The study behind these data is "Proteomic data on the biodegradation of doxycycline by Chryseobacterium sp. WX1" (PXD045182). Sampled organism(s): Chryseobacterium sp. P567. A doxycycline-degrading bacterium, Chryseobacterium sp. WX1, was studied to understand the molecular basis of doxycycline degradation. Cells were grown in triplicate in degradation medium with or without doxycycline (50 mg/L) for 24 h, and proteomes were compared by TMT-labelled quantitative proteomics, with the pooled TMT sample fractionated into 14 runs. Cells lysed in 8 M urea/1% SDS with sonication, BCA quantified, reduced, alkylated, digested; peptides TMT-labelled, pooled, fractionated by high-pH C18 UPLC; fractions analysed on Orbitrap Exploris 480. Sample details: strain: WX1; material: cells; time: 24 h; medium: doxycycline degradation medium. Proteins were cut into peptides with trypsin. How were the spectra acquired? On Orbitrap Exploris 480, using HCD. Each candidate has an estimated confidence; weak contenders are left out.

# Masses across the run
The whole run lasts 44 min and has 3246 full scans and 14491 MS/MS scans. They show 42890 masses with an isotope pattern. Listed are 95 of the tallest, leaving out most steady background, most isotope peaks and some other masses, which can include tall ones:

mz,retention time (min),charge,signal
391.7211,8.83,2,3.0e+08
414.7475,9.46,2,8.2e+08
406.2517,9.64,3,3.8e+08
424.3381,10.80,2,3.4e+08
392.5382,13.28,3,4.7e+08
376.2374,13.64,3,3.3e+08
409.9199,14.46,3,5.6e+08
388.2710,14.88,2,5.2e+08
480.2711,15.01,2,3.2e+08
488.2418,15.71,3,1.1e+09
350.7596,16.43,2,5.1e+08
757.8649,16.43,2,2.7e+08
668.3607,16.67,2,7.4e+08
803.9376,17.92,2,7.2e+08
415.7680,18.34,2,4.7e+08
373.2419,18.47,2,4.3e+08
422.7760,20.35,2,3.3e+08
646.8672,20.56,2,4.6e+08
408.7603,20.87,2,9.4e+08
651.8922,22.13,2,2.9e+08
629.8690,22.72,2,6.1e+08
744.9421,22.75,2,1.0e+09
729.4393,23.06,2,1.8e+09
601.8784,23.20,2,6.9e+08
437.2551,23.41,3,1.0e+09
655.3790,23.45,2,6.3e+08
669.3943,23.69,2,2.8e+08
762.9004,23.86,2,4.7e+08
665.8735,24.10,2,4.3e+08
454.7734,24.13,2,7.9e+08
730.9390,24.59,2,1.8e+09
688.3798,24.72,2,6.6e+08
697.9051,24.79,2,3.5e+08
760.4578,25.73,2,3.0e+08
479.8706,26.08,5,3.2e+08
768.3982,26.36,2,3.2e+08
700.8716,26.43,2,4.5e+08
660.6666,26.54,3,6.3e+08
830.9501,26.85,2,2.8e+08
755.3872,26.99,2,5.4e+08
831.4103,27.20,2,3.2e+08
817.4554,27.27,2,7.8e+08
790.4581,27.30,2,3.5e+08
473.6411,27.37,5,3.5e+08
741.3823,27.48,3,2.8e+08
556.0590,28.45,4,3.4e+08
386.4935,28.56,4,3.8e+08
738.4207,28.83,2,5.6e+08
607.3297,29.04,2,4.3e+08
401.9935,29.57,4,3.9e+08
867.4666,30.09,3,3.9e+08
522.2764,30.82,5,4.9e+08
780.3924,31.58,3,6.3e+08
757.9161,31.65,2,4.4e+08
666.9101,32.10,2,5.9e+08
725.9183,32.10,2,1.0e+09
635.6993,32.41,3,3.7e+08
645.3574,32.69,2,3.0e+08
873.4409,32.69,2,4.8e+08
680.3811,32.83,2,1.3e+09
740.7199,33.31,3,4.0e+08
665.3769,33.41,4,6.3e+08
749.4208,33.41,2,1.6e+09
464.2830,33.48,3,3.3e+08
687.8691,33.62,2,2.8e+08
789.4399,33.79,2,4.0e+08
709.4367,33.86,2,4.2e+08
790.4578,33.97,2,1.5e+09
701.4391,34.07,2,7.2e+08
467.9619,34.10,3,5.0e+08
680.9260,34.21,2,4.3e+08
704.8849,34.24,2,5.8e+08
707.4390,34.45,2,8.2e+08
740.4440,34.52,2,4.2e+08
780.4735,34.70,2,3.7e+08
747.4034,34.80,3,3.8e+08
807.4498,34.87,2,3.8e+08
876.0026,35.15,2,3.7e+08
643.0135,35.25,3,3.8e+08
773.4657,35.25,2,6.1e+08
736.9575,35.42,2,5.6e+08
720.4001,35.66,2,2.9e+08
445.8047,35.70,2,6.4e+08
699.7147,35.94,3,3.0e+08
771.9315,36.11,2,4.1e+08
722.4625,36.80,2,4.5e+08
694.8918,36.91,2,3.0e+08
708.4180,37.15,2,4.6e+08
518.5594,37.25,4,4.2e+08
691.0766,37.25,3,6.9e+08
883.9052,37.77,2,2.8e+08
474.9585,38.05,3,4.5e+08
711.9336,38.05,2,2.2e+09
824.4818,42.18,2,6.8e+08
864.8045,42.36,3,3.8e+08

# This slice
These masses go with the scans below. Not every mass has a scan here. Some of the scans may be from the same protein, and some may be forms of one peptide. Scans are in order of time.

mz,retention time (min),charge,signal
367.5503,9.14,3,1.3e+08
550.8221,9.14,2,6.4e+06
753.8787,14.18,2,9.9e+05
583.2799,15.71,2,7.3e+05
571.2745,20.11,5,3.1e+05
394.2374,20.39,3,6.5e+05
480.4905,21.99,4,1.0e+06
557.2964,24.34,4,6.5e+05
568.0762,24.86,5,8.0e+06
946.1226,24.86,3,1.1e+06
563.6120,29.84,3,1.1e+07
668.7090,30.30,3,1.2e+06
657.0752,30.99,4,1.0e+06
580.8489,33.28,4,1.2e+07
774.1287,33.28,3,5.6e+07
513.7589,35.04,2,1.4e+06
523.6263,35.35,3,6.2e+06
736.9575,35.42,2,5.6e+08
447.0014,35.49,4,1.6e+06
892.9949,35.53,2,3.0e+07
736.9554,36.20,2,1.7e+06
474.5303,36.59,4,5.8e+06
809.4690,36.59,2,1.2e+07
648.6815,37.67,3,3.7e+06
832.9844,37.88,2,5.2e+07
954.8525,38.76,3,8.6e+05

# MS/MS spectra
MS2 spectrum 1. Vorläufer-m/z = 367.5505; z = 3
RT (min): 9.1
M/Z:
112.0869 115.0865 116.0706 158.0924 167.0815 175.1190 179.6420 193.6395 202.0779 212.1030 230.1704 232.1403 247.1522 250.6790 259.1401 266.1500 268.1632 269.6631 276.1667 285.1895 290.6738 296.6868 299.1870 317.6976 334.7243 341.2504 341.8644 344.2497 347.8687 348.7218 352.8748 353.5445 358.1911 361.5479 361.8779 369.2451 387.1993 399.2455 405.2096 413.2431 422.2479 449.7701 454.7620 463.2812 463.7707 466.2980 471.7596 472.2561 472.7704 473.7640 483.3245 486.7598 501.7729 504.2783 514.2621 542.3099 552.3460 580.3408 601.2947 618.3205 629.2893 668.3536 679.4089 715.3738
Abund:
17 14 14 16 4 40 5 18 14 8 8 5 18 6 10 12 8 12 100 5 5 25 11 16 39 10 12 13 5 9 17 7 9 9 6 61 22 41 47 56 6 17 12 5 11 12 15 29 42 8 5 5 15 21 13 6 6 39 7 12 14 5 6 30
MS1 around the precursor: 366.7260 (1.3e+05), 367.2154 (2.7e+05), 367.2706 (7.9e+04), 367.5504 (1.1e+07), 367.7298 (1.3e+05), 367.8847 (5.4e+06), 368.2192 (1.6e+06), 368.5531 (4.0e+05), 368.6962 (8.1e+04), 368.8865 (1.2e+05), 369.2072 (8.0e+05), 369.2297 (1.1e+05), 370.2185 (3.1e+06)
Candidate: [+229.1629]-RPNVETR
Match probability: 99%
Fragment annotation: R-NH3 immonium = 112.09, y1-NH3 = 158.09, y1 = 175.12, b1(2+) = 193.64, int PN = 212.10, cleaved tag = 230.17, y2-NH3 = 259.14, y2 = 276.17, b3-NH3(2+) = 290.67, b3(2+) = 299.19, b4(2+) = 348.72, y6(2+) = 358.19, prec-H2O(3+) = 361.55, prec-NH3(3+) = 361.88, y3-H2O = 387.20, y3 = 405.21, b5(2+) = 413.24, b6-H2O(2+) = 454.76, b6(2+) = 463.77, b2-NH3 = 466.30, b2 = 483.32, y4 = 504.28, b3-NH3 = 580.34, y5-NH3 = 601.29, y5 = 618.32, b4-NH3 = 679.41, y6 = 715.37

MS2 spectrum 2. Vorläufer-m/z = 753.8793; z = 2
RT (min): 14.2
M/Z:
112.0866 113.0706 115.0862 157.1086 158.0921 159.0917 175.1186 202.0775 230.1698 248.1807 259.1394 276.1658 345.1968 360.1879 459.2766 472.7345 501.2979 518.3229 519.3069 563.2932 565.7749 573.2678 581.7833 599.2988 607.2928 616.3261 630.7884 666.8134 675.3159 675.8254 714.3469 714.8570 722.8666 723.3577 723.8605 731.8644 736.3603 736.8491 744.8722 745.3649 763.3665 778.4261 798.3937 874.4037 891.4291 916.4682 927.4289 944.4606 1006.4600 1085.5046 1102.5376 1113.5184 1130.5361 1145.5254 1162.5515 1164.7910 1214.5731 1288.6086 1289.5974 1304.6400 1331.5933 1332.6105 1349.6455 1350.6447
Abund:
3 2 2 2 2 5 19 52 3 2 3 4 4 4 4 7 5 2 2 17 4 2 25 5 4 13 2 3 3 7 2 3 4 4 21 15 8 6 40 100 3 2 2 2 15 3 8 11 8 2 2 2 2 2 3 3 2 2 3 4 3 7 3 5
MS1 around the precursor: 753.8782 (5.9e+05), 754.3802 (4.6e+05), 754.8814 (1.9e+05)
Candidate: [+229.1629]-DRDQAEWTTR
Match probability: 98%
Fragment annotation: R-NH3 immonium = 112.09, y1-H2O = 157.11, y1-NH3 = 158.09, W immonium = 159.09, y1 = 175.12, cleaved tag = 230.17, y2-NH3 = 259.14, y2 = 276.17, b1 = 345.20, y3-NH3 = 360.19, b6(2+) = 472.73, b2 = 501.30, y4 = 563.29, b7(2+) = 565.77, y9-NH3(2+) = 573.27, y9(2+) = 581.78, b3-NH3 = 599.30, b8-H2O(2+) = 607.29, b3 = 616.33, prec-H2O(2+) = 744.87, prec-NH3(2+) = 745.36, y6 = 763.37, b5-NH3 = 798.39, y7-NH3 = 874.40, y7 = 891.43, a6 = 916.47, b6-NH3 = 927.43, b6 = 944.46, y8 = 1006.46, b7-NH3 = 1113.52, b7 = 1130.54, y9-NH3 = 1145.53, y9 = 1162.55

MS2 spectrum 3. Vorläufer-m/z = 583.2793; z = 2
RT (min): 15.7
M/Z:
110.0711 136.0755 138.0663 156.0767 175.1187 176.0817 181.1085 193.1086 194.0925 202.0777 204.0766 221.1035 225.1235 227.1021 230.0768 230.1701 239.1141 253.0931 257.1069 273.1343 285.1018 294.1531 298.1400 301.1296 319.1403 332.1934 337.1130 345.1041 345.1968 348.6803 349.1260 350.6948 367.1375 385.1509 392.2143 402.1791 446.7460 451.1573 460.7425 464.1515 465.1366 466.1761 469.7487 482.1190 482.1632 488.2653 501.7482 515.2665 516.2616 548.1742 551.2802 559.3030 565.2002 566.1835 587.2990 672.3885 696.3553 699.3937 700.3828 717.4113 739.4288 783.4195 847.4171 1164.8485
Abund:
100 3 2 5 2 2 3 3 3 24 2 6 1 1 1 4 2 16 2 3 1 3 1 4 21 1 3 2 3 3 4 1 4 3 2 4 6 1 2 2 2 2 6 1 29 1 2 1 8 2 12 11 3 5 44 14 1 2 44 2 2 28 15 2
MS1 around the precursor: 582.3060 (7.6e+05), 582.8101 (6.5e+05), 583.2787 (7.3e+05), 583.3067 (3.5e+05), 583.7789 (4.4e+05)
Candidate: [+229.1629]-DNGAIM[+15.9949]HY
Match probability: 98%
Fragment annotation: H immonium = 110.07, Y immonium = 136.08, cleaved tag = 230.17, int M[+15.9949]H-CO = 257.11, int M[+15.9949]H = 285.10, y2-H2O = 301.13, y2 = 319.14, b1 = 345.20, y3-CH4SO = 402.18, y3 = 466.18, a3 = 488.27, b3 = 516.26, prec-CH4SO(2+) = 551.28, a4 = 559.30, b4 = 587.30, a5 = 672.39, b5 = 700.38, b6-CH4SO = 783.42, b6 = 847.42

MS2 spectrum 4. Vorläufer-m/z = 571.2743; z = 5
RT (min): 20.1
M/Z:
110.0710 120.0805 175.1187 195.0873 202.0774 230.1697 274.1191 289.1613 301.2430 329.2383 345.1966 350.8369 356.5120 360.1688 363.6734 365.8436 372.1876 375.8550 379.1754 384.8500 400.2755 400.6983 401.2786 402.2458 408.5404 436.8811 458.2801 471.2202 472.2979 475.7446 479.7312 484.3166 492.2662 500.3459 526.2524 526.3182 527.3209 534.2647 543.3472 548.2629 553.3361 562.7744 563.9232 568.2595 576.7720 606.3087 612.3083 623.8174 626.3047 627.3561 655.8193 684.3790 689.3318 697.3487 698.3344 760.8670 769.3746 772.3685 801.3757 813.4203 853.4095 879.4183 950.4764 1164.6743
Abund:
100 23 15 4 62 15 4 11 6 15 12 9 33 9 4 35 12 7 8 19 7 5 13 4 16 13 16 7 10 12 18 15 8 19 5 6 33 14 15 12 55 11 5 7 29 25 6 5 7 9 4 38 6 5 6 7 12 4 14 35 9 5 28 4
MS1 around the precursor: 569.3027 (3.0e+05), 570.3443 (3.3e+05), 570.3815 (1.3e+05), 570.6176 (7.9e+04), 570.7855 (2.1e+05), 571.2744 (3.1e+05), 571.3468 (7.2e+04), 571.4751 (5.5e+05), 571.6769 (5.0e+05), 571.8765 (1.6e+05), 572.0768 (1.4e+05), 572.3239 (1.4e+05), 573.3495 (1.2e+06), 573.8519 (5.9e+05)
Candidate: [+229.1629]-DFNHGTGHGVGSFM[+15.9949]NVHEGPQNIR
Match probability: 99%
Fragment annotation: H immonium = 110.07, F immonium = 120.08, y1 = 175.12, int HG = 195.09, cleaved tag = 230.17, b1 = 345.20, b4-NH3(2+) = 363.67, b8(3+) = 365.84, b4(2+) = 372.19, b9(3+) = 384.85, b5(2+) = 400.70, y3 = 402.25, b11(3+) = 436.88, b7-NH3(2+) = 471.22, y8(2+) = 475.74, b7(2+) = 479.73, b2 = 492.27, b8(2+) = 548.26, b14(3+) = 563.92, b9-NH3(2+) = 568.26, b9(2+) = 576.77, b3 = 606.31, y11-CH4SO(2+) = 623.82, b10(2+) = 626.30, y5 = 627.36, y11(2+) = 655.82, y6 = 684.38, b12-H2O(2+) = 689.33, b12(2+) = 698.33, y14-CH4SO(2+) = 769.37, y14(2+) = 801.38, y7 = 813.42, y16(2+) = 879.42, y8 = 950.48

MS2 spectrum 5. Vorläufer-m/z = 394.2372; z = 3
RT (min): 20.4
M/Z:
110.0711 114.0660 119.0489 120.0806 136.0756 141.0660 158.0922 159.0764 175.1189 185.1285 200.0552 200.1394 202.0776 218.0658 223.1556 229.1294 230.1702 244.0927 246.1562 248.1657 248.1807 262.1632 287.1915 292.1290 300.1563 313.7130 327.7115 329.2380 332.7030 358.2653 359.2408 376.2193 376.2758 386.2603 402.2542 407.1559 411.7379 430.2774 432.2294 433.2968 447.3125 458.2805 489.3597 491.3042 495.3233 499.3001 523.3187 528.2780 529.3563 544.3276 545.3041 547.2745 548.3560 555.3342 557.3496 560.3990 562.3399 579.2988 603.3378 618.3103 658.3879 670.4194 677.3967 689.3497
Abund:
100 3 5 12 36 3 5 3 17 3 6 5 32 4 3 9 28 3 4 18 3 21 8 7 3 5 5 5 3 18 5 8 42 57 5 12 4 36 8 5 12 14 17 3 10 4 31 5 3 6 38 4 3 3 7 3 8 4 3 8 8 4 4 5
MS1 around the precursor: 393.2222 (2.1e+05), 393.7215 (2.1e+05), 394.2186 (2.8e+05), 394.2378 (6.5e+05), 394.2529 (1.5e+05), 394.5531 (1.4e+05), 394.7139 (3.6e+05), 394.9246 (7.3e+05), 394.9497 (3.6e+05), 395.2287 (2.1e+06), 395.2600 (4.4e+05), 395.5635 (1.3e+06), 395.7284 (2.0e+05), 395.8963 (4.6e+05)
Candidate: [+229.1629]-GVHLDAIAR
Match probability: 99%
Fragment annotation: H immonium = 110.07, y1-NH3 = 158.09, y1 = 175.12, int AI = 185.13, y2-NH3 = 229.13, cleaved tag = 230.17, y2 = 246.16, b3(2+) = 262.16, b1 = 287.19, int LDA = 300.16, a2 = 358.27, y3 = 359.24, b5(2+) = 376.22, b2 = 386.26, b6(2+) = 411.74, y4 = 430.28, a3 = 495.32, b3 = 523.32, y5-NH3 = 528.28, y5 = 545.30, y6 = 658.39

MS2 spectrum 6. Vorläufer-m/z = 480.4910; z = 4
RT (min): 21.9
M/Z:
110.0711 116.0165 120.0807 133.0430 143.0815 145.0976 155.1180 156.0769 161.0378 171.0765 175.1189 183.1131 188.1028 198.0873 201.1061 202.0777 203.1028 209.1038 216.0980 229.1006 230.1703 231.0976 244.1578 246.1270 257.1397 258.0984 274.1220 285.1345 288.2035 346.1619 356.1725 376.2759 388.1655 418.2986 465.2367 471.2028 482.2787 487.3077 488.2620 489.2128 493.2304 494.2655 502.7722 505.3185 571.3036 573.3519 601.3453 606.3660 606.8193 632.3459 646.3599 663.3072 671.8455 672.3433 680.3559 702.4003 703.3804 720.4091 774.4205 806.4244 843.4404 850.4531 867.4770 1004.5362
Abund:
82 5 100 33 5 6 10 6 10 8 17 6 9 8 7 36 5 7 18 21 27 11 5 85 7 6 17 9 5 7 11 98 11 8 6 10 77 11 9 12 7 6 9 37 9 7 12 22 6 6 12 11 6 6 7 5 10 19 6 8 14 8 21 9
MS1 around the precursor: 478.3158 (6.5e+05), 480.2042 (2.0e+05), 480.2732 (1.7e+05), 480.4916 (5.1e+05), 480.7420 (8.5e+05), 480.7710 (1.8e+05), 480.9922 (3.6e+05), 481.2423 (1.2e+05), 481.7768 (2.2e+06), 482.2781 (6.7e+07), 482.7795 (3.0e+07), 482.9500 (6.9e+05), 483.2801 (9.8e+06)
Candidate: C[+57.0215]LNTAFAHHFNTEK[+229.1629]
Match probability: 99%
Fragment annotation: H immonium = 110.07, F immonium = 120.08, a1 = 133.04, int NT-CO = 188.10, int NT-H2O = 198.09, int TE-CO = 203.10, int AH = 209.10, int NT = 216.10, cleaved tag = 230.17, int TE = 231.10, y2-H2O(2+) = 244.16, a2 = 246.13, int HF-CO = 257.14, b2 = 274.12, int HF = 285.13, int AHH = 346.16, int FAH = 356.17, y1 = 376.28, b3 = 388.17, b4-H2O = 471.20, y2-H2O = 487.31, b4 = 489.21, int FAHH = 493.23, y6(2+) = 502.77, y2 = 505.32, y7(2+) = 571.30, y3 = 606.37, y8(2+) = 606.82, y9-NH3(2+) = 671.85, y9-NH3(2+) M+1 = 672.34, y9(2+) = 680.36, y4-H2O = 702.40, y4-NH3 = 703.38, y4 = 720.41, y5-NH3 = 850.45, y5 = 867.48, y6 = 1004.54

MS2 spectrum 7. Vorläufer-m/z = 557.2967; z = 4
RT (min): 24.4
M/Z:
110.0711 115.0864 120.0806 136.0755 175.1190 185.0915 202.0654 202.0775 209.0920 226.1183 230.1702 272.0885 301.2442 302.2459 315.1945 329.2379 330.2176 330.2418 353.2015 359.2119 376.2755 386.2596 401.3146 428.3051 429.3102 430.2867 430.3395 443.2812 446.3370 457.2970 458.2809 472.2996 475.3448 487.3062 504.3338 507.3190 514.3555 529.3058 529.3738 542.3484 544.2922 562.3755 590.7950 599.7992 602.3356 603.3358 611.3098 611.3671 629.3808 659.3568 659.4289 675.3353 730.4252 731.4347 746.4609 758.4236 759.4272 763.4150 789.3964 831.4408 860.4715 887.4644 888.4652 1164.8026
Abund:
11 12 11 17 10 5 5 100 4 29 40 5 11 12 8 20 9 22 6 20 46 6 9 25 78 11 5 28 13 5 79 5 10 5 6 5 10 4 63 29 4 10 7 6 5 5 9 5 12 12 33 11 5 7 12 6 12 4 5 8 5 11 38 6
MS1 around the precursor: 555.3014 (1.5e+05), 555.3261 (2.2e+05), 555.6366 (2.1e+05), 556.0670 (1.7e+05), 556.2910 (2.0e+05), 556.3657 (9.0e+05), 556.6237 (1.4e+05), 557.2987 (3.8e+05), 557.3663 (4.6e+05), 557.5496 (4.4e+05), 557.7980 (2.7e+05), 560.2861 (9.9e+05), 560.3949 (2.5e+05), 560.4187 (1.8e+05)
Candidate: [+229.1629]-GVGVSSDGTGTSVM[+15.9949]SPSVK[+229.1629]
Match probability: 99%
Fragment annotation: cleaved tag = 230.17, y4(2+) = 330.22, y1 = 376.28, b2 = 386.26, b3 = 443.28, y2 = 475.34, a4 = 514.36, b4 = 542.35, y3 = 562.38, b5-H2O = 611.37, b5 = 629.38, y4 = 659.43, y5 = 746.46, b7 = 831.44, a8 = 860.47, b8 = 888.47

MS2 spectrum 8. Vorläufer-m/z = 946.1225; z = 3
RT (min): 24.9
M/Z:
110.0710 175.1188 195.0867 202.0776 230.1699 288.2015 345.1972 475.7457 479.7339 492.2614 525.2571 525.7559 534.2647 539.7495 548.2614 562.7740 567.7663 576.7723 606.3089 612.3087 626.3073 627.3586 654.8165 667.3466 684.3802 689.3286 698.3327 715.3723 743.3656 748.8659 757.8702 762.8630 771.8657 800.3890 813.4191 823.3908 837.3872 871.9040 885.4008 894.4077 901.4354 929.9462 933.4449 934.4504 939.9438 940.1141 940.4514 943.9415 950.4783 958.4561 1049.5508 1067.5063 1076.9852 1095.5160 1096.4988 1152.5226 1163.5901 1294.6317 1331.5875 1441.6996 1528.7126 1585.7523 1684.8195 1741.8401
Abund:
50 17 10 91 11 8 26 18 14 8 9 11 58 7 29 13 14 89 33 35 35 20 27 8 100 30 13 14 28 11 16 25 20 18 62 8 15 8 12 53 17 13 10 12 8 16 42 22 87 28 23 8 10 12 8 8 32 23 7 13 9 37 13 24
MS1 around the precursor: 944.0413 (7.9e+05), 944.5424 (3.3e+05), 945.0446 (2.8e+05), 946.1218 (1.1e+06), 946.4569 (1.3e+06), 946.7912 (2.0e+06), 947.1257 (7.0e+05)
Relative to scan 4, this peptide measures about 15.99 Da lighter. Recurring here: scan 4's b10(2+), b12(2+), y1, y5, y6, y7, y8 and y8(2+).
Candidate: [+229.1629]-DFNHGTGHGVGSFMNVHEGPQNIR
Match probability: 99%
Fragment annotation: H immonium = 110.07, y1 = 175.12, int HG = 195.09, cleaved tag = 230.17, y2 = 288.20, b1 = 345.20, y8(2+) = 475.75, b7(2+) = 479.73, b2 = 492.26, b8-NH3(2+) = 539.75, b8(2+) = 548.26, b9-H2O(2+) = 567.77, b9(2+) = 576.77, b3 = 606.31, b10(2+) = 626.31, y5 = 627.36, b11(2+) = 654.82, y6-NH3 = 667.35, y6 = 684.38, b12-H2O(2+) = 689.33, b12(2+) = 698.33, a4 = 715.37, b4 = 743.37, b13-H2O(2+) = 762.86, b13(2+) = 771.87, b5 = 800.39, y7 = 813.42, b14(2+) = 837.39, b15-H2O(2+) = 885.40, b15(2+) = 894.41, b6 = 901.44, y8-NH3 = 933.44, prec-H2O(3+) = 940.11, prec-NH3(3+) = 940.45, b16(2+) = 943.94, y8 = 950.48, b7 = 958.46, y9 = 1049.55, b18(2+) = 1076.99, b8 = 1095.52, b19-H2O(2+) = 1096.50, y10 = 1163.59, y11 = 1294.63, y12 = 1441.70, y14 = 1585.75, y15 = 1684.82, y16 = 1741.84

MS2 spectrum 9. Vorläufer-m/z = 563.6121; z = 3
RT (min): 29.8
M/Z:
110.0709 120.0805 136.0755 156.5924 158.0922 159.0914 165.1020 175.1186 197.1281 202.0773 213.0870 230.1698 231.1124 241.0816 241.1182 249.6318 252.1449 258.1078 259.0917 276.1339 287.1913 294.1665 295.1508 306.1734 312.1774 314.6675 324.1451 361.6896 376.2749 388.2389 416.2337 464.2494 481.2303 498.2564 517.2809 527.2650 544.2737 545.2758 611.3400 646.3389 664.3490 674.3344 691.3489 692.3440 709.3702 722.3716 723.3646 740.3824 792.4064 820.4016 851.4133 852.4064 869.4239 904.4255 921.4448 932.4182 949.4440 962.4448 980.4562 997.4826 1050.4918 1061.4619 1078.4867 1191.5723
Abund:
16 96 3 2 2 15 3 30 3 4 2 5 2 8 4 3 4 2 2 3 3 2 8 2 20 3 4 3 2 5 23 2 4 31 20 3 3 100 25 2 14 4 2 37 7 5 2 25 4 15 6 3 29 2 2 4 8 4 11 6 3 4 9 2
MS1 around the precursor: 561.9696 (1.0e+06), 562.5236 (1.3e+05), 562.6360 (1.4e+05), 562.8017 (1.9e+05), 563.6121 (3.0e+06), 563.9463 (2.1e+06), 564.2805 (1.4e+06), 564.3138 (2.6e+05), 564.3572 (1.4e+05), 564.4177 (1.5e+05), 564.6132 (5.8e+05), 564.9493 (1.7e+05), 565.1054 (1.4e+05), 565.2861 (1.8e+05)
Candidate: [+229.1629]-GEEFQEELWHR
Match probability: 99%
Fragment annotation: H immonium = 110.07, F immonium = 120.08, y2(2+) = 156.59, y1-NH3 = 158.09, W immonium = 159.09, y1 = 175.12, cleaved tag = 230.17, int EE-H2O = 241.08, y3-NH3(2+) = 241.12, y3(2+) = 249.63, int QE = 258.11, int EE = 259.09, int FQ = 276.13, b1 = 287.19, y2-H2O = 294.17, y2-NH3 = 295.15, y4(2+) = 306.17, y2 = 312.18, int WH = 324.15, y5-H2O(2+) = 361.69, a2 = 388.24, b2 = 416.23, y3-NH3 = 481.23, y3 = 498.26, a3 = 517.28, b3-H2O = 527.27, b3 = 545.28, y4 = 611.34, a4 = 664.35, b4-H2O = 674.33, b4 = 692.34, y5-H2O = 722.37, y5 = 740.38, a5 = 792.41, b5 = 820.40, y6-H2O = 851.41, y6-NH3 = 852.41, y6 = 869.42, a6 = 921.44, b6-NH3 = 932.42, b6 = 949.44, y7-NH3 = 980.46, y7 = 997.48, a7 = 1050.49, b7-NH3 = 1061.46, b7 = 1078.49, b8 = 1191.57

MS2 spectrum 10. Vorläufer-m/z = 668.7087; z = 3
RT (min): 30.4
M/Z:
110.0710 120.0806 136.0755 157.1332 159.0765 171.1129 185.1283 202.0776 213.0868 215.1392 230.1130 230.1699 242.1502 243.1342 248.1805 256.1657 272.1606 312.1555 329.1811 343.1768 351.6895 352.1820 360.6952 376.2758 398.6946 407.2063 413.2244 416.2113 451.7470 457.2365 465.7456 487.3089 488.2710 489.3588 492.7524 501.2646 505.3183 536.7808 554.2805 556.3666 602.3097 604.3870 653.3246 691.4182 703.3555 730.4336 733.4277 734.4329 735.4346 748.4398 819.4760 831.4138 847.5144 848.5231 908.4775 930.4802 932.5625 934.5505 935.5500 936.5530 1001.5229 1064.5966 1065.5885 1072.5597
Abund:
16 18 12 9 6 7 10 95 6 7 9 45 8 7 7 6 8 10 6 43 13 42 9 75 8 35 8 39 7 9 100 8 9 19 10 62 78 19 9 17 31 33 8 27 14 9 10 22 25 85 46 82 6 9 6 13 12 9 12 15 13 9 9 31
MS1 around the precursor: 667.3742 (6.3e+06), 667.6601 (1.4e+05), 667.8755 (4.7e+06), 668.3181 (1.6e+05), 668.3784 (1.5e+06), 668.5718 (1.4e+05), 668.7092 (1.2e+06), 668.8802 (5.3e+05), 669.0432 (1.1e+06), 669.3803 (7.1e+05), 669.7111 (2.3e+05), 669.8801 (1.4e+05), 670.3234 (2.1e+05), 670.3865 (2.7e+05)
Candidate: [+229.1629]-GNSNTQVAALAGSVEK[+229.1629]
Match probability: 99%
Fragment annotation: cleaved tag = 230.17, int VAA = 242.15, int AAL = 256.17, int TQV = 329.18, y1 = 376.28, y2-H2O = 487.31, b3 = 488.27, y2 = 505.32, b4 = 602.31, y3 = 604.39, y4 = 691.42, b5 = 703.36, y5-H2O = 730.43, y5 = 748.44, y6 = 819.48, b6 = 831.41, b7 = 930.48, y7 = 932.56, b8 = 1001.52, b9 = 1072.56

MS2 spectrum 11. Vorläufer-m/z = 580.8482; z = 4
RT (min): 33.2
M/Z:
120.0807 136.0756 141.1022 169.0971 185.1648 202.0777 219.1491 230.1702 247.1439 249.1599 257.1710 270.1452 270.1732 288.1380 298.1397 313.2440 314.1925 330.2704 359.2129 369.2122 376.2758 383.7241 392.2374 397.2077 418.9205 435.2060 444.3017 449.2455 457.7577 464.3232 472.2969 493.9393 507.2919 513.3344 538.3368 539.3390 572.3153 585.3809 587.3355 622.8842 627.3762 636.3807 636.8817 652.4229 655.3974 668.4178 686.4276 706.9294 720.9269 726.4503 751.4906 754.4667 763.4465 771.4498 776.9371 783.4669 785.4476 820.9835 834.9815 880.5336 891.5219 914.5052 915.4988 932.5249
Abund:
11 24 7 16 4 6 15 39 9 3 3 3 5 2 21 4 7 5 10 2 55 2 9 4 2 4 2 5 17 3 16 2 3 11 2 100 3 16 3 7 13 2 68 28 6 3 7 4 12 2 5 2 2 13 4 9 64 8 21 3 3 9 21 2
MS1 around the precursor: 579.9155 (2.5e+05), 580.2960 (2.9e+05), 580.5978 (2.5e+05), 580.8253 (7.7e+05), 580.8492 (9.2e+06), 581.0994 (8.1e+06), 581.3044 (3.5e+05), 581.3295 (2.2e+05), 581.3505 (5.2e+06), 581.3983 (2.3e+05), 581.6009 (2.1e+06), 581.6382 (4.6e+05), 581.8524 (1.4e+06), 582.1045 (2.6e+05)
Candidate: [+229.1629]-EILTNDK[+229.1629]PAEVIYK[+229.1629]
Match probability: 99%
Fragment annotation: Y immonium = 136.08, int PA-CO = 141.10, int PA = 169.10, cleaved tag = 230.17, y2(2+) = 270.17, int PAE = 298.14, b1 = 359.21, y1 = 376.28, int PAEV = 397.21, a2 = 444.30, b2 = 472.30, y2 = 539.34, b3 = 585.38, int NDK[+229.1629] = 587.34, b7(2+) = 636.88, y3 = 652.42, int K[+229.1629]PAE = 655.40, b4-H2O = 668.42, b4 = 686.43, b9(2+) = 720.93, y4 = 751.49, b10-NH3(2+) = 776.94, b10(2+) = 785.45, b11(2+) = 834.98, y5 = 880.53, b12(2+) = 891.52, b6 = 915.50

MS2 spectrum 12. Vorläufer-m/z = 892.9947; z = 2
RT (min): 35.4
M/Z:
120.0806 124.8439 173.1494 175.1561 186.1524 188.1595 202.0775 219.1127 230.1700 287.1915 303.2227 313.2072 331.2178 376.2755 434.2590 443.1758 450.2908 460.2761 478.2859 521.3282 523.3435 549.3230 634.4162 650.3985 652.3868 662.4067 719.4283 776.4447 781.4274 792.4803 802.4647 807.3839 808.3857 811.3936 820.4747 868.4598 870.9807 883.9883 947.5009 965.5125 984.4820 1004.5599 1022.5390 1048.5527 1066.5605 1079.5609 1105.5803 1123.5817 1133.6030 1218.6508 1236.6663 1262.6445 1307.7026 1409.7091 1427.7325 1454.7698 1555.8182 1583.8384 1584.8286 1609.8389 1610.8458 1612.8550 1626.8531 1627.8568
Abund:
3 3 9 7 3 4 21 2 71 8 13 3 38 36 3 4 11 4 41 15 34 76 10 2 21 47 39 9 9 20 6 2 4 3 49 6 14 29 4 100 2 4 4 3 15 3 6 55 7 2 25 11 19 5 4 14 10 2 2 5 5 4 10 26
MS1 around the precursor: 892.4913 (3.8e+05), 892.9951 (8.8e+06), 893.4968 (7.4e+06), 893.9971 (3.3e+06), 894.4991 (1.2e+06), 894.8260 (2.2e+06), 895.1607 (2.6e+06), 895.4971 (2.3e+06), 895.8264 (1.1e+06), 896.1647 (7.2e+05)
Candidate: [+229.1629]-TFALGTPSEEFK[+229.1629]
Match probability: 99%
Fragment annotation: F immonium = 120.08, int FA = 219.11, cleaved tag = 230.17, a1 = 303.22, b1 = 331.22, y1 = 376.28, int PSEE = 443.18, a2 = 450.29, b2-H2O = 460.28, b2 = 478.29, a3 = 521.33, y2 = 523.34, b3 = 549.32, a4 = 634.42, y3 = 652.39, b4 = 662.41, b5 = 719.43, y4 = 781.43, a6 = 792.48, b6-H2O = 802.46, b6 = 820.47, y5 = 868.46, prec-H2O(2+) = 883.99, y6-H2O = 947.50, y6 = 965.51, b8 = 1004.56, y7-H2O = 1048.55, y7 = 1066.56, y8-H2O = 1105.58, y8 = 1123.58, b9 = 1133.60, y9-H2O = 1218.65, y9 = 1236.67, b10 = 1262.64, y10 = 1307.70, b11 = 1409.71, y11 = 1454.77

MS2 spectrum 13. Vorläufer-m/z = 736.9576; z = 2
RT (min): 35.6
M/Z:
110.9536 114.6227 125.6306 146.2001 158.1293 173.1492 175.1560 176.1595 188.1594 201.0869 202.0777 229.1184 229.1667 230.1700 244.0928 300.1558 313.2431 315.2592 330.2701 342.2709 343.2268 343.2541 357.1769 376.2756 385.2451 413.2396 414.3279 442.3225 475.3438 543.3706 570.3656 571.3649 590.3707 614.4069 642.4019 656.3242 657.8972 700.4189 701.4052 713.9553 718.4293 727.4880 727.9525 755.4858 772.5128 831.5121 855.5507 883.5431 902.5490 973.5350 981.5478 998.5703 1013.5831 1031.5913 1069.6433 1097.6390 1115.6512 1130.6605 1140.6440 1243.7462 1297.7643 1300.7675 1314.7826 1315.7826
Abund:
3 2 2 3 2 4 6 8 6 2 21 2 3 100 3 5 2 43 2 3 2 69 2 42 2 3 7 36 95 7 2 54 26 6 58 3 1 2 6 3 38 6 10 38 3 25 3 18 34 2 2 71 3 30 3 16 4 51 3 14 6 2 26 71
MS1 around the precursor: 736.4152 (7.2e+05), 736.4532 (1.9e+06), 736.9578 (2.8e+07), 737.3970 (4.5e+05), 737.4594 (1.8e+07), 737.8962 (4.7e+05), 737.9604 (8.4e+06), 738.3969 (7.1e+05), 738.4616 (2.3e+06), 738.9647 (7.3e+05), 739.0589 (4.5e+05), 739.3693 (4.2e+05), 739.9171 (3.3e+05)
Candidate: [+229.1629]-IVEALQDVK[+229.1629]
Match probability: 50%
Other possibilities: [+229.1629]-IVEAIQDVK[+229.1629] (confidence 50%)
I/L variants: identical fragment masses.
Fragment annotation (best match): int EA = 201.09, int VE = 229.12, cleaved tag = 230.17, int QD = 244.09, int VEA = 300.16, a1 = 315.26, b1 = 343.25, int LQD = 357.18, y1 = 376.28, int VEAL = 413.24, a2 = 414.33, b2 = 442.32, y2 = 475.34, a3 = 543.37, b3 = 571.36, y3 = 590.37, a4 = 614.41, b4 = 642.40, y4-H2O = 700.42, y4-NH3 = 701.41, y4 = 718.43, a5 = 727.49, prec-H2O(2+) = 727.95, b5 = 755.49, y5 = 831.51, a6 = 855.55, b6 = 883.54, y6 = 902.55, b7-NH3 = 981.55, b7 = 998.57, y7-H2O = 1013.58, y7 = 1031.59, a8 = 1069.64, b8 = 1097.64, y8 = 1130.66

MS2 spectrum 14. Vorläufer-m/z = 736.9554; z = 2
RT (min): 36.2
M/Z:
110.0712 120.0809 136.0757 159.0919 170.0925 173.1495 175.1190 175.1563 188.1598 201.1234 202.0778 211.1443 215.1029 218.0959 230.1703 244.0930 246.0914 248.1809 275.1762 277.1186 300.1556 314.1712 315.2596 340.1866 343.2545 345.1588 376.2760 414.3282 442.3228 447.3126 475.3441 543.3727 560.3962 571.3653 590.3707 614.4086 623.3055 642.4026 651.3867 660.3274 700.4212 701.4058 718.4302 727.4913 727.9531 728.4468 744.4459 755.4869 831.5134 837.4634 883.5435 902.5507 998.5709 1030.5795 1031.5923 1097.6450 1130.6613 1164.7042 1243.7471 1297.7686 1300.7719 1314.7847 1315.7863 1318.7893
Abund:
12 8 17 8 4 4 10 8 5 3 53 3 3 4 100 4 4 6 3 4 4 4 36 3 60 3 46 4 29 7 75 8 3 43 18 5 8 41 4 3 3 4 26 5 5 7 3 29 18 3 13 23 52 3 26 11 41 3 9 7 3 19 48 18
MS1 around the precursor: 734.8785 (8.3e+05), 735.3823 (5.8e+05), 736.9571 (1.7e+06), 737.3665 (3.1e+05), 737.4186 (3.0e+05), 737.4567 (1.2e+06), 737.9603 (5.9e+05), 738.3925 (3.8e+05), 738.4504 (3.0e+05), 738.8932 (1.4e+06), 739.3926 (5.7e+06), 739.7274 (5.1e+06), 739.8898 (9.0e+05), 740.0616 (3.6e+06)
Candidate: [+229.1629]-IVEALQDVK[+229.1629]
Match probability: 50%
Other possibilities: [+229.1629]-IVEAIQDVK[+229.1629] (confidence 50%)
I/L variants: identical fragment masses.
Fragment annotation (best match): int DV = 215.10, cleaved tag = 230.17, int QD = 244.09, int VEA = 300.16, int EAL = 314.17, a1 = 315.26, b1 = 343.25, y1 = 376.28, a2 = 414.33, b2 = 442.32, y2 = 475.34, a3 = 543.37, b3 = 571.37, y3 = 590.37, a4 = 614.41, b4 = 642.40, y4-H2O = 700.42, y4-NH3 = 701.41, y4 = 718.43, a5 = 727.49, prec-H2O(2+) = 727.95, prec-NH3(2+) = 728.45, b5 = 755.49, y5 = 831.51, b6 = 883.54, y6 = 902.55, b7 = 998.57, y7 = 1031.59, b8 = 1097.65, y8 = 1130.66

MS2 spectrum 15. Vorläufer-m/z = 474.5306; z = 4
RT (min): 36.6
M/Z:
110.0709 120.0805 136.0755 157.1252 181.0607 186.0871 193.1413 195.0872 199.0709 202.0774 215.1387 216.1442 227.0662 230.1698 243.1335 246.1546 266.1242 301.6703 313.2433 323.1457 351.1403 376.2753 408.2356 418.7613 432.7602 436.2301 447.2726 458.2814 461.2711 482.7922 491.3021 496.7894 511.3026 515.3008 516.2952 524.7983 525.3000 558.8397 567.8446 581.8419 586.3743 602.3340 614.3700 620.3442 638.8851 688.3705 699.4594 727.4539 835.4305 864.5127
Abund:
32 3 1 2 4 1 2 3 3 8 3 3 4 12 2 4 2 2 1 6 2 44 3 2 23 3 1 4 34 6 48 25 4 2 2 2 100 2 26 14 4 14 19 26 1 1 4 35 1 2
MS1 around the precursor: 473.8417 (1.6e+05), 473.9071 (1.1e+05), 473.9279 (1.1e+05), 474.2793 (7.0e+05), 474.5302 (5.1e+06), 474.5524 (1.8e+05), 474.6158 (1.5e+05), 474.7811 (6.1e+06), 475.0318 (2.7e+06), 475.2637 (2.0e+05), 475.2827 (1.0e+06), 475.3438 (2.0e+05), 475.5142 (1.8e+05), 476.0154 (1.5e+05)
Candidate: [+229.1629]-LDGVIHGAGLLEDK[+229.1629]
Match probability: 99%
Fragment annotation: H immonium = 110.07, int GAG = 186.09, int HG = 195.09, int LE-CO = 215.14, cleaved tag = 230.17, int LE = 243.13, y2(2+) = 246.15, int HGA = 266.12, y3-H2O(2+) = 301.67, int HGAG = 323.15, y1 = 376.28, b6(2+) = 432.76, b2 = 458.28, b7(2+) = 461.27, y2 = 491.30, b8(2+) = 496.79, b3 = 515.30, y8(2+) = 516.30, b9(2+) = 525.30, b10(2+) = 581.84, a4 = 586.37, y3-H2O = 602.33, b4 = 614.37, y3 = 620.34, a5 = 699.46, b5 = 727.45, b6 = 864.51

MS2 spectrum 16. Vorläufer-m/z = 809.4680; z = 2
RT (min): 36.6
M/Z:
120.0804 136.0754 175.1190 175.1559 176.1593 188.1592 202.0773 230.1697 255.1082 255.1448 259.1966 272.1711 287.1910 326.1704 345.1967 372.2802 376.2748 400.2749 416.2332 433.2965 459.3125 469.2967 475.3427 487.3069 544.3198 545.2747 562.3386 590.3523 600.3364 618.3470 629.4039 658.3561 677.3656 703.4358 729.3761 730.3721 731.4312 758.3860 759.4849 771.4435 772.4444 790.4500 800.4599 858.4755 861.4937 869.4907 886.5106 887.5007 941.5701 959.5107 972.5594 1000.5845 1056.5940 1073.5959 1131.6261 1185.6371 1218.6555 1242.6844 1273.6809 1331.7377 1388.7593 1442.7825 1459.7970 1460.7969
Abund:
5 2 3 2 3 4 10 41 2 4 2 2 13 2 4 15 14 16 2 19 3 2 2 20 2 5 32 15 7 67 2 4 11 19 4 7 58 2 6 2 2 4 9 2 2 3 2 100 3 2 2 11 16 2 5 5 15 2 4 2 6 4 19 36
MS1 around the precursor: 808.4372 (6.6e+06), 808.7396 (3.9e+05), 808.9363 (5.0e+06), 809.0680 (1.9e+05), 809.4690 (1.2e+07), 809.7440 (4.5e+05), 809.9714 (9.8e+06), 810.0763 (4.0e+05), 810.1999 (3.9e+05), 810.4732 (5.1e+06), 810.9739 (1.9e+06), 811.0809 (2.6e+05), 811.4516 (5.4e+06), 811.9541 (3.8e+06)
Candidate: [+229.1629]-GISMIPLDEGK[+229.1629]
Match probability: 99%
Fragment annotation: cleaved tag = 230.17, a1 = 259.20, b1 = 287.19, int PLD = 326.17, a2 = 372.28, y1 = 376.27, b2 = 400.27, y2 = 433.30, a3 = 459.31, b3-H2O = 469.30, b3 = 487.31, y3 = 562.34, a4 = 590.35, b4-H2O = 600.34, b4 = 618.35, y4 = 677.37, a5 = 703.44, b5 = 731.43, y5-H2O = 772.44, y5 = 790.45, prec-H2O(2+) = 800.46, y6-H2O = 869.49, y6 = 887.50, b7 = 941.57, y7 = 1000.58, b8 = 1056.59, y8 = 1131.63, b9 = 1185.64, y9 = 1218.66, y10 = 1331.74

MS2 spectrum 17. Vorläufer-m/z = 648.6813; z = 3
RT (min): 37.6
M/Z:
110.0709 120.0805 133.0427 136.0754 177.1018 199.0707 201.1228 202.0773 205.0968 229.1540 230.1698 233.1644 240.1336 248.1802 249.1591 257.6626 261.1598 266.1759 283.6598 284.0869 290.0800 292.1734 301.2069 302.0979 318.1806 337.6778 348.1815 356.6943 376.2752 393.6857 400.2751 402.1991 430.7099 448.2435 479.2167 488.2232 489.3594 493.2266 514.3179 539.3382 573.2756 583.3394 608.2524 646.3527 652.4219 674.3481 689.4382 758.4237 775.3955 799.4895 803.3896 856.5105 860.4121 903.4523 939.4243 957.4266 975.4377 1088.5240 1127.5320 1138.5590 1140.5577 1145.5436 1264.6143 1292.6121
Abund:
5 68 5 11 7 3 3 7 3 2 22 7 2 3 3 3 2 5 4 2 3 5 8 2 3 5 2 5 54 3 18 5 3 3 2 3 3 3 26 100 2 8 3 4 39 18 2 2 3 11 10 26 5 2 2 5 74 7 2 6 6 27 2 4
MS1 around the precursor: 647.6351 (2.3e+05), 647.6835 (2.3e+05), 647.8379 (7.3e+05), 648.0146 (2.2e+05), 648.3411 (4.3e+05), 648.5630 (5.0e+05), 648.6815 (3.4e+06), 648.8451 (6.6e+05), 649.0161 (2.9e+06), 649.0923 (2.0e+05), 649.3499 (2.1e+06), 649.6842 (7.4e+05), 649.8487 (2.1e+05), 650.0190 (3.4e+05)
Candidate: [+229.1629]-AVNC[+57.0215]EGDLGFLYK[+229.1629]
Match probability: 99%
Fragment annotation: F immonium = 120.08, C(cam) immonium = 133.04, Y immonium = 136.08, int GF-CO = 177.10, int GF = 205.10, cleaved tag = 230.17, int FL-CO = 233.16, int FL = 261.16, int EGD-H2O = 284.09, int C[+57.0215]E = 290.08, b1 = 301.21, int EGD = 302.10, int LGF = 318.18, y1 = 376.28, b2 = 400.28, b3 = 514.32, y2 = 539.34, a4 = 646.35, y3 = 652.42, b4 = 674.35, a5 = 775.40, y4 = 799.49, b5 = 803.39, y5 = 856.51, b6 = 860.41, b7-H2O = 957.43, b7 = 975.44, b8 = 1088.52, b9-H2O = 1127.53, b9 = 1145.54, a10 = 1264.61, b10 = 1292.61

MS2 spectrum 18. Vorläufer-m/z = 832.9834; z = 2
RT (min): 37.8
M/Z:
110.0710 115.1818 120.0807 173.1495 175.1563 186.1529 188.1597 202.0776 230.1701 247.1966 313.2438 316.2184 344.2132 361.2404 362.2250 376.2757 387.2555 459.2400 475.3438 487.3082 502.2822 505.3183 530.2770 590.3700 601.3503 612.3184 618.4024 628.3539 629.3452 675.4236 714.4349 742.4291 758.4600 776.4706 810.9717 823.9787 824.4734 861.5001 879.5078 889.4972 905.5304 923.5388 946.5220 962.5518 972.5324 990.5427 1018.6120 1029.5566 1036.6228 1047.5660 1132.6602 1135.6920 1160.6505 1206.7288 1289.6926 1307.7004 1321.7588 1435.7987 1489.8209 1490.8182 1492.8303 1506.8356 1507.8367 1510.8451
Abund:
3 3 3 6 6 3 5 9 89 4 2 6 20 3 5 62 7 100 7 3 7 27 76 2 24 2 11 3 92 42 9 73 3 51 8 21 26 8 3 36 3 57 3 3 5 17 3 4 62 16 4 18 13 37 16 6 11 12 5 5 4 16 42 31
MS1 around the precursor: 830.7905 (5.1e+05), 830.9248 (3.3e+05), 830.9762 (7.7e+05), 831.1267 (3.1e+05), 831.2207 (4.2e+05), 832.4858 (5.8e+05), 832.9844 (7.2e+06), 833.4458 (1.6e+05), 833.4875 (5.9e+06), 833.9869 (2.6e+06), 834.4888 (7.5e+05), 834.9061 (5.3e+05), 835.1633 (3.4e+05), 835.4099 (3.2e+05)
Candidate: [+229.1629]-NDAVLFTGLEK[+229.1629]
Match probability: 99%
Fragment annotation: F immonium = 120.08, cleaved tag = 230.17, a1 = 316.22, b1 = 344.21, y1 = 376.28, b2 = 459.24, y2-H2O = 487.31, a3 = 502.28, y2 = 505.32, b3 = 530.28, a4 = 601.35, b4-NH3 = 612.32, y3 = 618.40, b4 = 629.35, y4 = 675.42, a5 = 714.43, b5 = 742.43, y5-H2O = 758.46, y5 = 776.47, prec-H2O(2+) = 823.98, prec-NH3(2+) = 824.47, a6 = 861.50, b6 = 889.50, y6-H2O = 905.53, y6 = 923.54, a7 = 962.55, b7-H2O = 972.53, b7 = 990.54, y7-H2O = 1018.61, b8-H2O = 1029.56, y7 = 1036.62, b8 = 1047.57, a9 = 1132.66, y8 = 1135.69, b9 = 1160.65, y9 = 1206.73, b10 = 1289.69, y10 = 1321.76

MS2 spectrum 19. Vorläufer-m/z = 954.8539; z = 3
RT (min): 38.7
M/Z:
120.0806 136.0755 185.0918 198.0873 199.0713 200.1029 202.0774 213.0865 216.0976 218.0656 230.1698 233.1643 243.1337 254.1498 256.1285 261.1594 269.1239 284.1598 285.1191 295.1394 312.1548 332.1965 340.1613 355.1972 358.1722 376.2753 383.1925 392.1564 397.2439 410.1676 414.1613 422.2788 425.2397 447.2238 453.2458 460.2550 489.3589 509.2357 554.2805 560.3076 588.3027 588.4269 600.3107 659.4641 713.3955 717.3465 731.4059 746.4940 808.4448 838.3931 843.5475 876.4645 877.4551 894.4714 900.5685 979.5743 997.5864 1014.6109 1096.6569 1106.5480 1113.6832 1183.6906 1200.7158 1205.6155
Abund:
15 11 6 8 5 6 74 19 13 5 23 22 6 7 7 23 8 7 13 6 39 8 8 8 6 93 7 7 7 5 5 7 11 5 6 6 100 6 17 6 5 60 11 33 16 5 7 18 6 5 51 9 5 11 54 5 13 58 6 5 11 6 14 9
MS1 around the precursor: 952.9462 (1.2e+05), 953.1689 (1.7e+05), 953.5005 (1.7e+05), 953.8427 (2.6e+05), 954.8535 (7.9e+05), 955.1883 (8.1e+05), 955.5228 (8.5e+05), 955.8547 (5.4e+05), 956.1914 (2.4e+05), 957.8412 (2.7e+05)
Candidate: FLAQGTIYPDVIESQSVNGPSAVIK[+229.1629]
Match probability: 99%
Fragment annotation: F immonium = 120.08, Y immonium = 136.08, int PS = 185.09, int SQ-H2O = 198.09, int AQ = 200.10, int PD = 213.09, int SQ = 216.10, cleaved tag = 230.17, a2 = 233.16, int IE = 243.13, int PSA = 256.13, b2 = 261.16, int NGP = 269.12, int PDV = 312.15, b3 = 332.20, int PSAV = 355.20, int AQGT = 358.17, y1 = 376.28, y6(2+) = 422.28, int PDVI = 425.24, b4 = 460.26, y2 = 489.36, int PDVIE = 554.28, y3 = 588.43, b6-H2O = 600.31, y4 = 659.46, b7-H2O = 713.40, b7 = 731.41, y5 = 746.49, y6 = 843.55, b8-H2O = 876.46, b8 = 894.47, y7 = 900.57, y8-NH3 = 997.59, y8 = 1014.61, y9-NH3 = 1096.66, b10 = 1106.55, y9 = 1113.68, y10-NH3 = 1183.69, y10 = 1200.72, b11 = 1205.62

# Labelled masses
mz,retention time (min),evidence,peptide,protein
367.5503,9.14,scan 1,[+229.1629]-RPNVETR,Class I SAM-dependent RNA methyltransferase (A0AAD0YZI5)
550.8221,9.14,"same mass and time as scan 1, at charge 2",[+229.1629]-RPNVETR,Class I SAM-dependent RNA methyltransferase (A0AAD0YZI5)
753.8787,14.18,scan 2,[+229.1629]-DRDQAEWTTR,Acyltransferase domain-containing protein (A0A411DKL9)
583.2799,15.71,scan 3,[+229.1629]-DNGAIM[+15.9949]HY,Aminopeptidase P family protein (A0A411DIP1)
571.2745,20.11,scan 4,[+229.1629]-DFNHGTGHGVGSFM[+15.9949]NVHEGPQNIR,Aminopeptidase P family protein (A0A411DIP1)
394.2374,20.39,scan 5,[+229.1629]-GVHLDAIAR,Aminopeptidase P family protein (A0A411DIP1)
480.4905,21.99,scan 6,C[+57.0215]LNTAFAHHFNTEK[+229.1629],SDR family NAD(P)-dependent oxidoreductase (A0A411DKQ0)
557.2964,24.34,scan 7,[+229.1629]-GVGVSSDGTGTSVM[+15.9949]SPSVK[+229.1629],Acyltransferase domain-containing protein (A0A411DKL9)
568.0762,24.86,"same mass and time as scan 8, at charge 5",[+229.1629]-DFNHGTGHGVGSFMNVHEGPQNIR,Aminopeptidase P family protein (A0A411DIP1)
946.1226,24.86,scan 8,[+229.1629]-DFNHGTGHGVGSFMNVHEGPQNIR,Aminopeptidase P family protein (A0A411DIP1)
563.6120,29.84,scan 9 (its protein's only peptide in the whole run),[+229.1629]-GEEFQEELWHR,TIR domain-containing protein (A0A1N7KQS3) (rests on one peptide)
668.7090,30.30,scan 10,[+229.1629]-GNSNTQVAALAGSVEK[+229.1629],rsfS
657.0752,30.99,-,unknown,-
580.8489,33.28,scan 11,[+229.1629]-EILTNDK[+229.1629]PAEVIYK[+229.1629],a variant or close relative of SDR family NAD(P)-dependent oxidoreductase (A0A411DKQ0)
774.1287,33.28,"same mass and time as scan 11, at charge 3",[+229.1629]-EILTNDK[+229.1629]PAEVIYK[+229.1629],a variant or close relative of SDR family NAD(P)-dependent oxidoreductase (A0A411DKQ0)
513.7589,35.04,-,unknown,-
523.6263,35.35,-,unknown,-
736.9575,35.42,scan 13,[+229.1629]-IVEALQDVK[+229.1629] (I or L uncertain),rsfS
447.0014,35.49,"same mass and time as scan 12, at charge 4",[+229.1629]-TFALGTPSEEFK[+229.1629],Aminopeptidase P family protein (A0A411DIP1)
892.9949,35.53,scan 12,[+229.1629]-TFALGTPSEEFK[+229.1629],Aminopeptidase P family protein (A0A411DIP1)
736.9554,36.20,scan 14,[+229.1629]-IVEALQDVK[+229.1629] (I or L uncertain),rsfS
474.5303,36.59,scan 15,[+229.1629]-LDGVIHGAGLLEDK[+229.1629],SDR family NAD(P)-dependent oxidoreductase (A0A411DKQ0)
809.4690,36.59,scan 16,[+229.1629]-GISMIPLDEGK[+229.1629],SDR family NAD(P)-dependent oxidoreductase (A0A411DKQ0)
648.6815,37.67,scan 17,[+229.1629]-AVNC[+57.0215]EGDLGFLYK[+229.1629],Class I SAM-dependent RNA methyltransferase (A0AAD0YZI5)
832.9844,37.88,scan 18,[+229.1629]-NDAVLFTGLEK[+229.1629],Aminopeptidase P family protein (A0A411DIP1)
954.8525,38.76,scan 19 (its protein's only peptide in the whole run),FLAQGTIYPDVIESQSVNGPSAVIK[+229.1629],guaA (rests on one peptide)

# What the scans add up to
- Scans 1 and 17: 2 peptides of Class I SAM-dependent RNA methyltransferase (EG352_21880, A0AAD0YZI5, Chryseobacterium indologenes). These scans cover residues 38-50 and 131-137 of its 389 residues.
- Scans 2 and 7: 2 peptides of Acyltransferase domain-containing protein (EU348_06885, A0A411DKL9, Chryseobacterium indologenes). These scans cover residues 298-316 and 1353-1362 of its 1416 residues.
- Scans 3, 4, 5, 8, 12 and 18: 5 peptides of Aminopeptidase P family protein (EU348_03315, A0A411DIP1, Chryseobacterium indologenes). These scans cover residues 222-232, 367-374, 408-419, 443-451 and 460-483 of its 589 residues.
- Scans 6, 11, 15 and 16: 4 peptides of SDR family NAD(P)-dependent oxidoreductase (EU348_06880, A0A411DKQ0, Chryseobacterium indologenes) or of its close relatives.
- Scans 10, 13 and 14: 2 peptides of Ribosomal silencing factor RsfS (rsfS, A0A0N0ZYJ2, Chryseobacterium indologenes). These scans cover residues 14-22 and 47-62 of its 122 residues.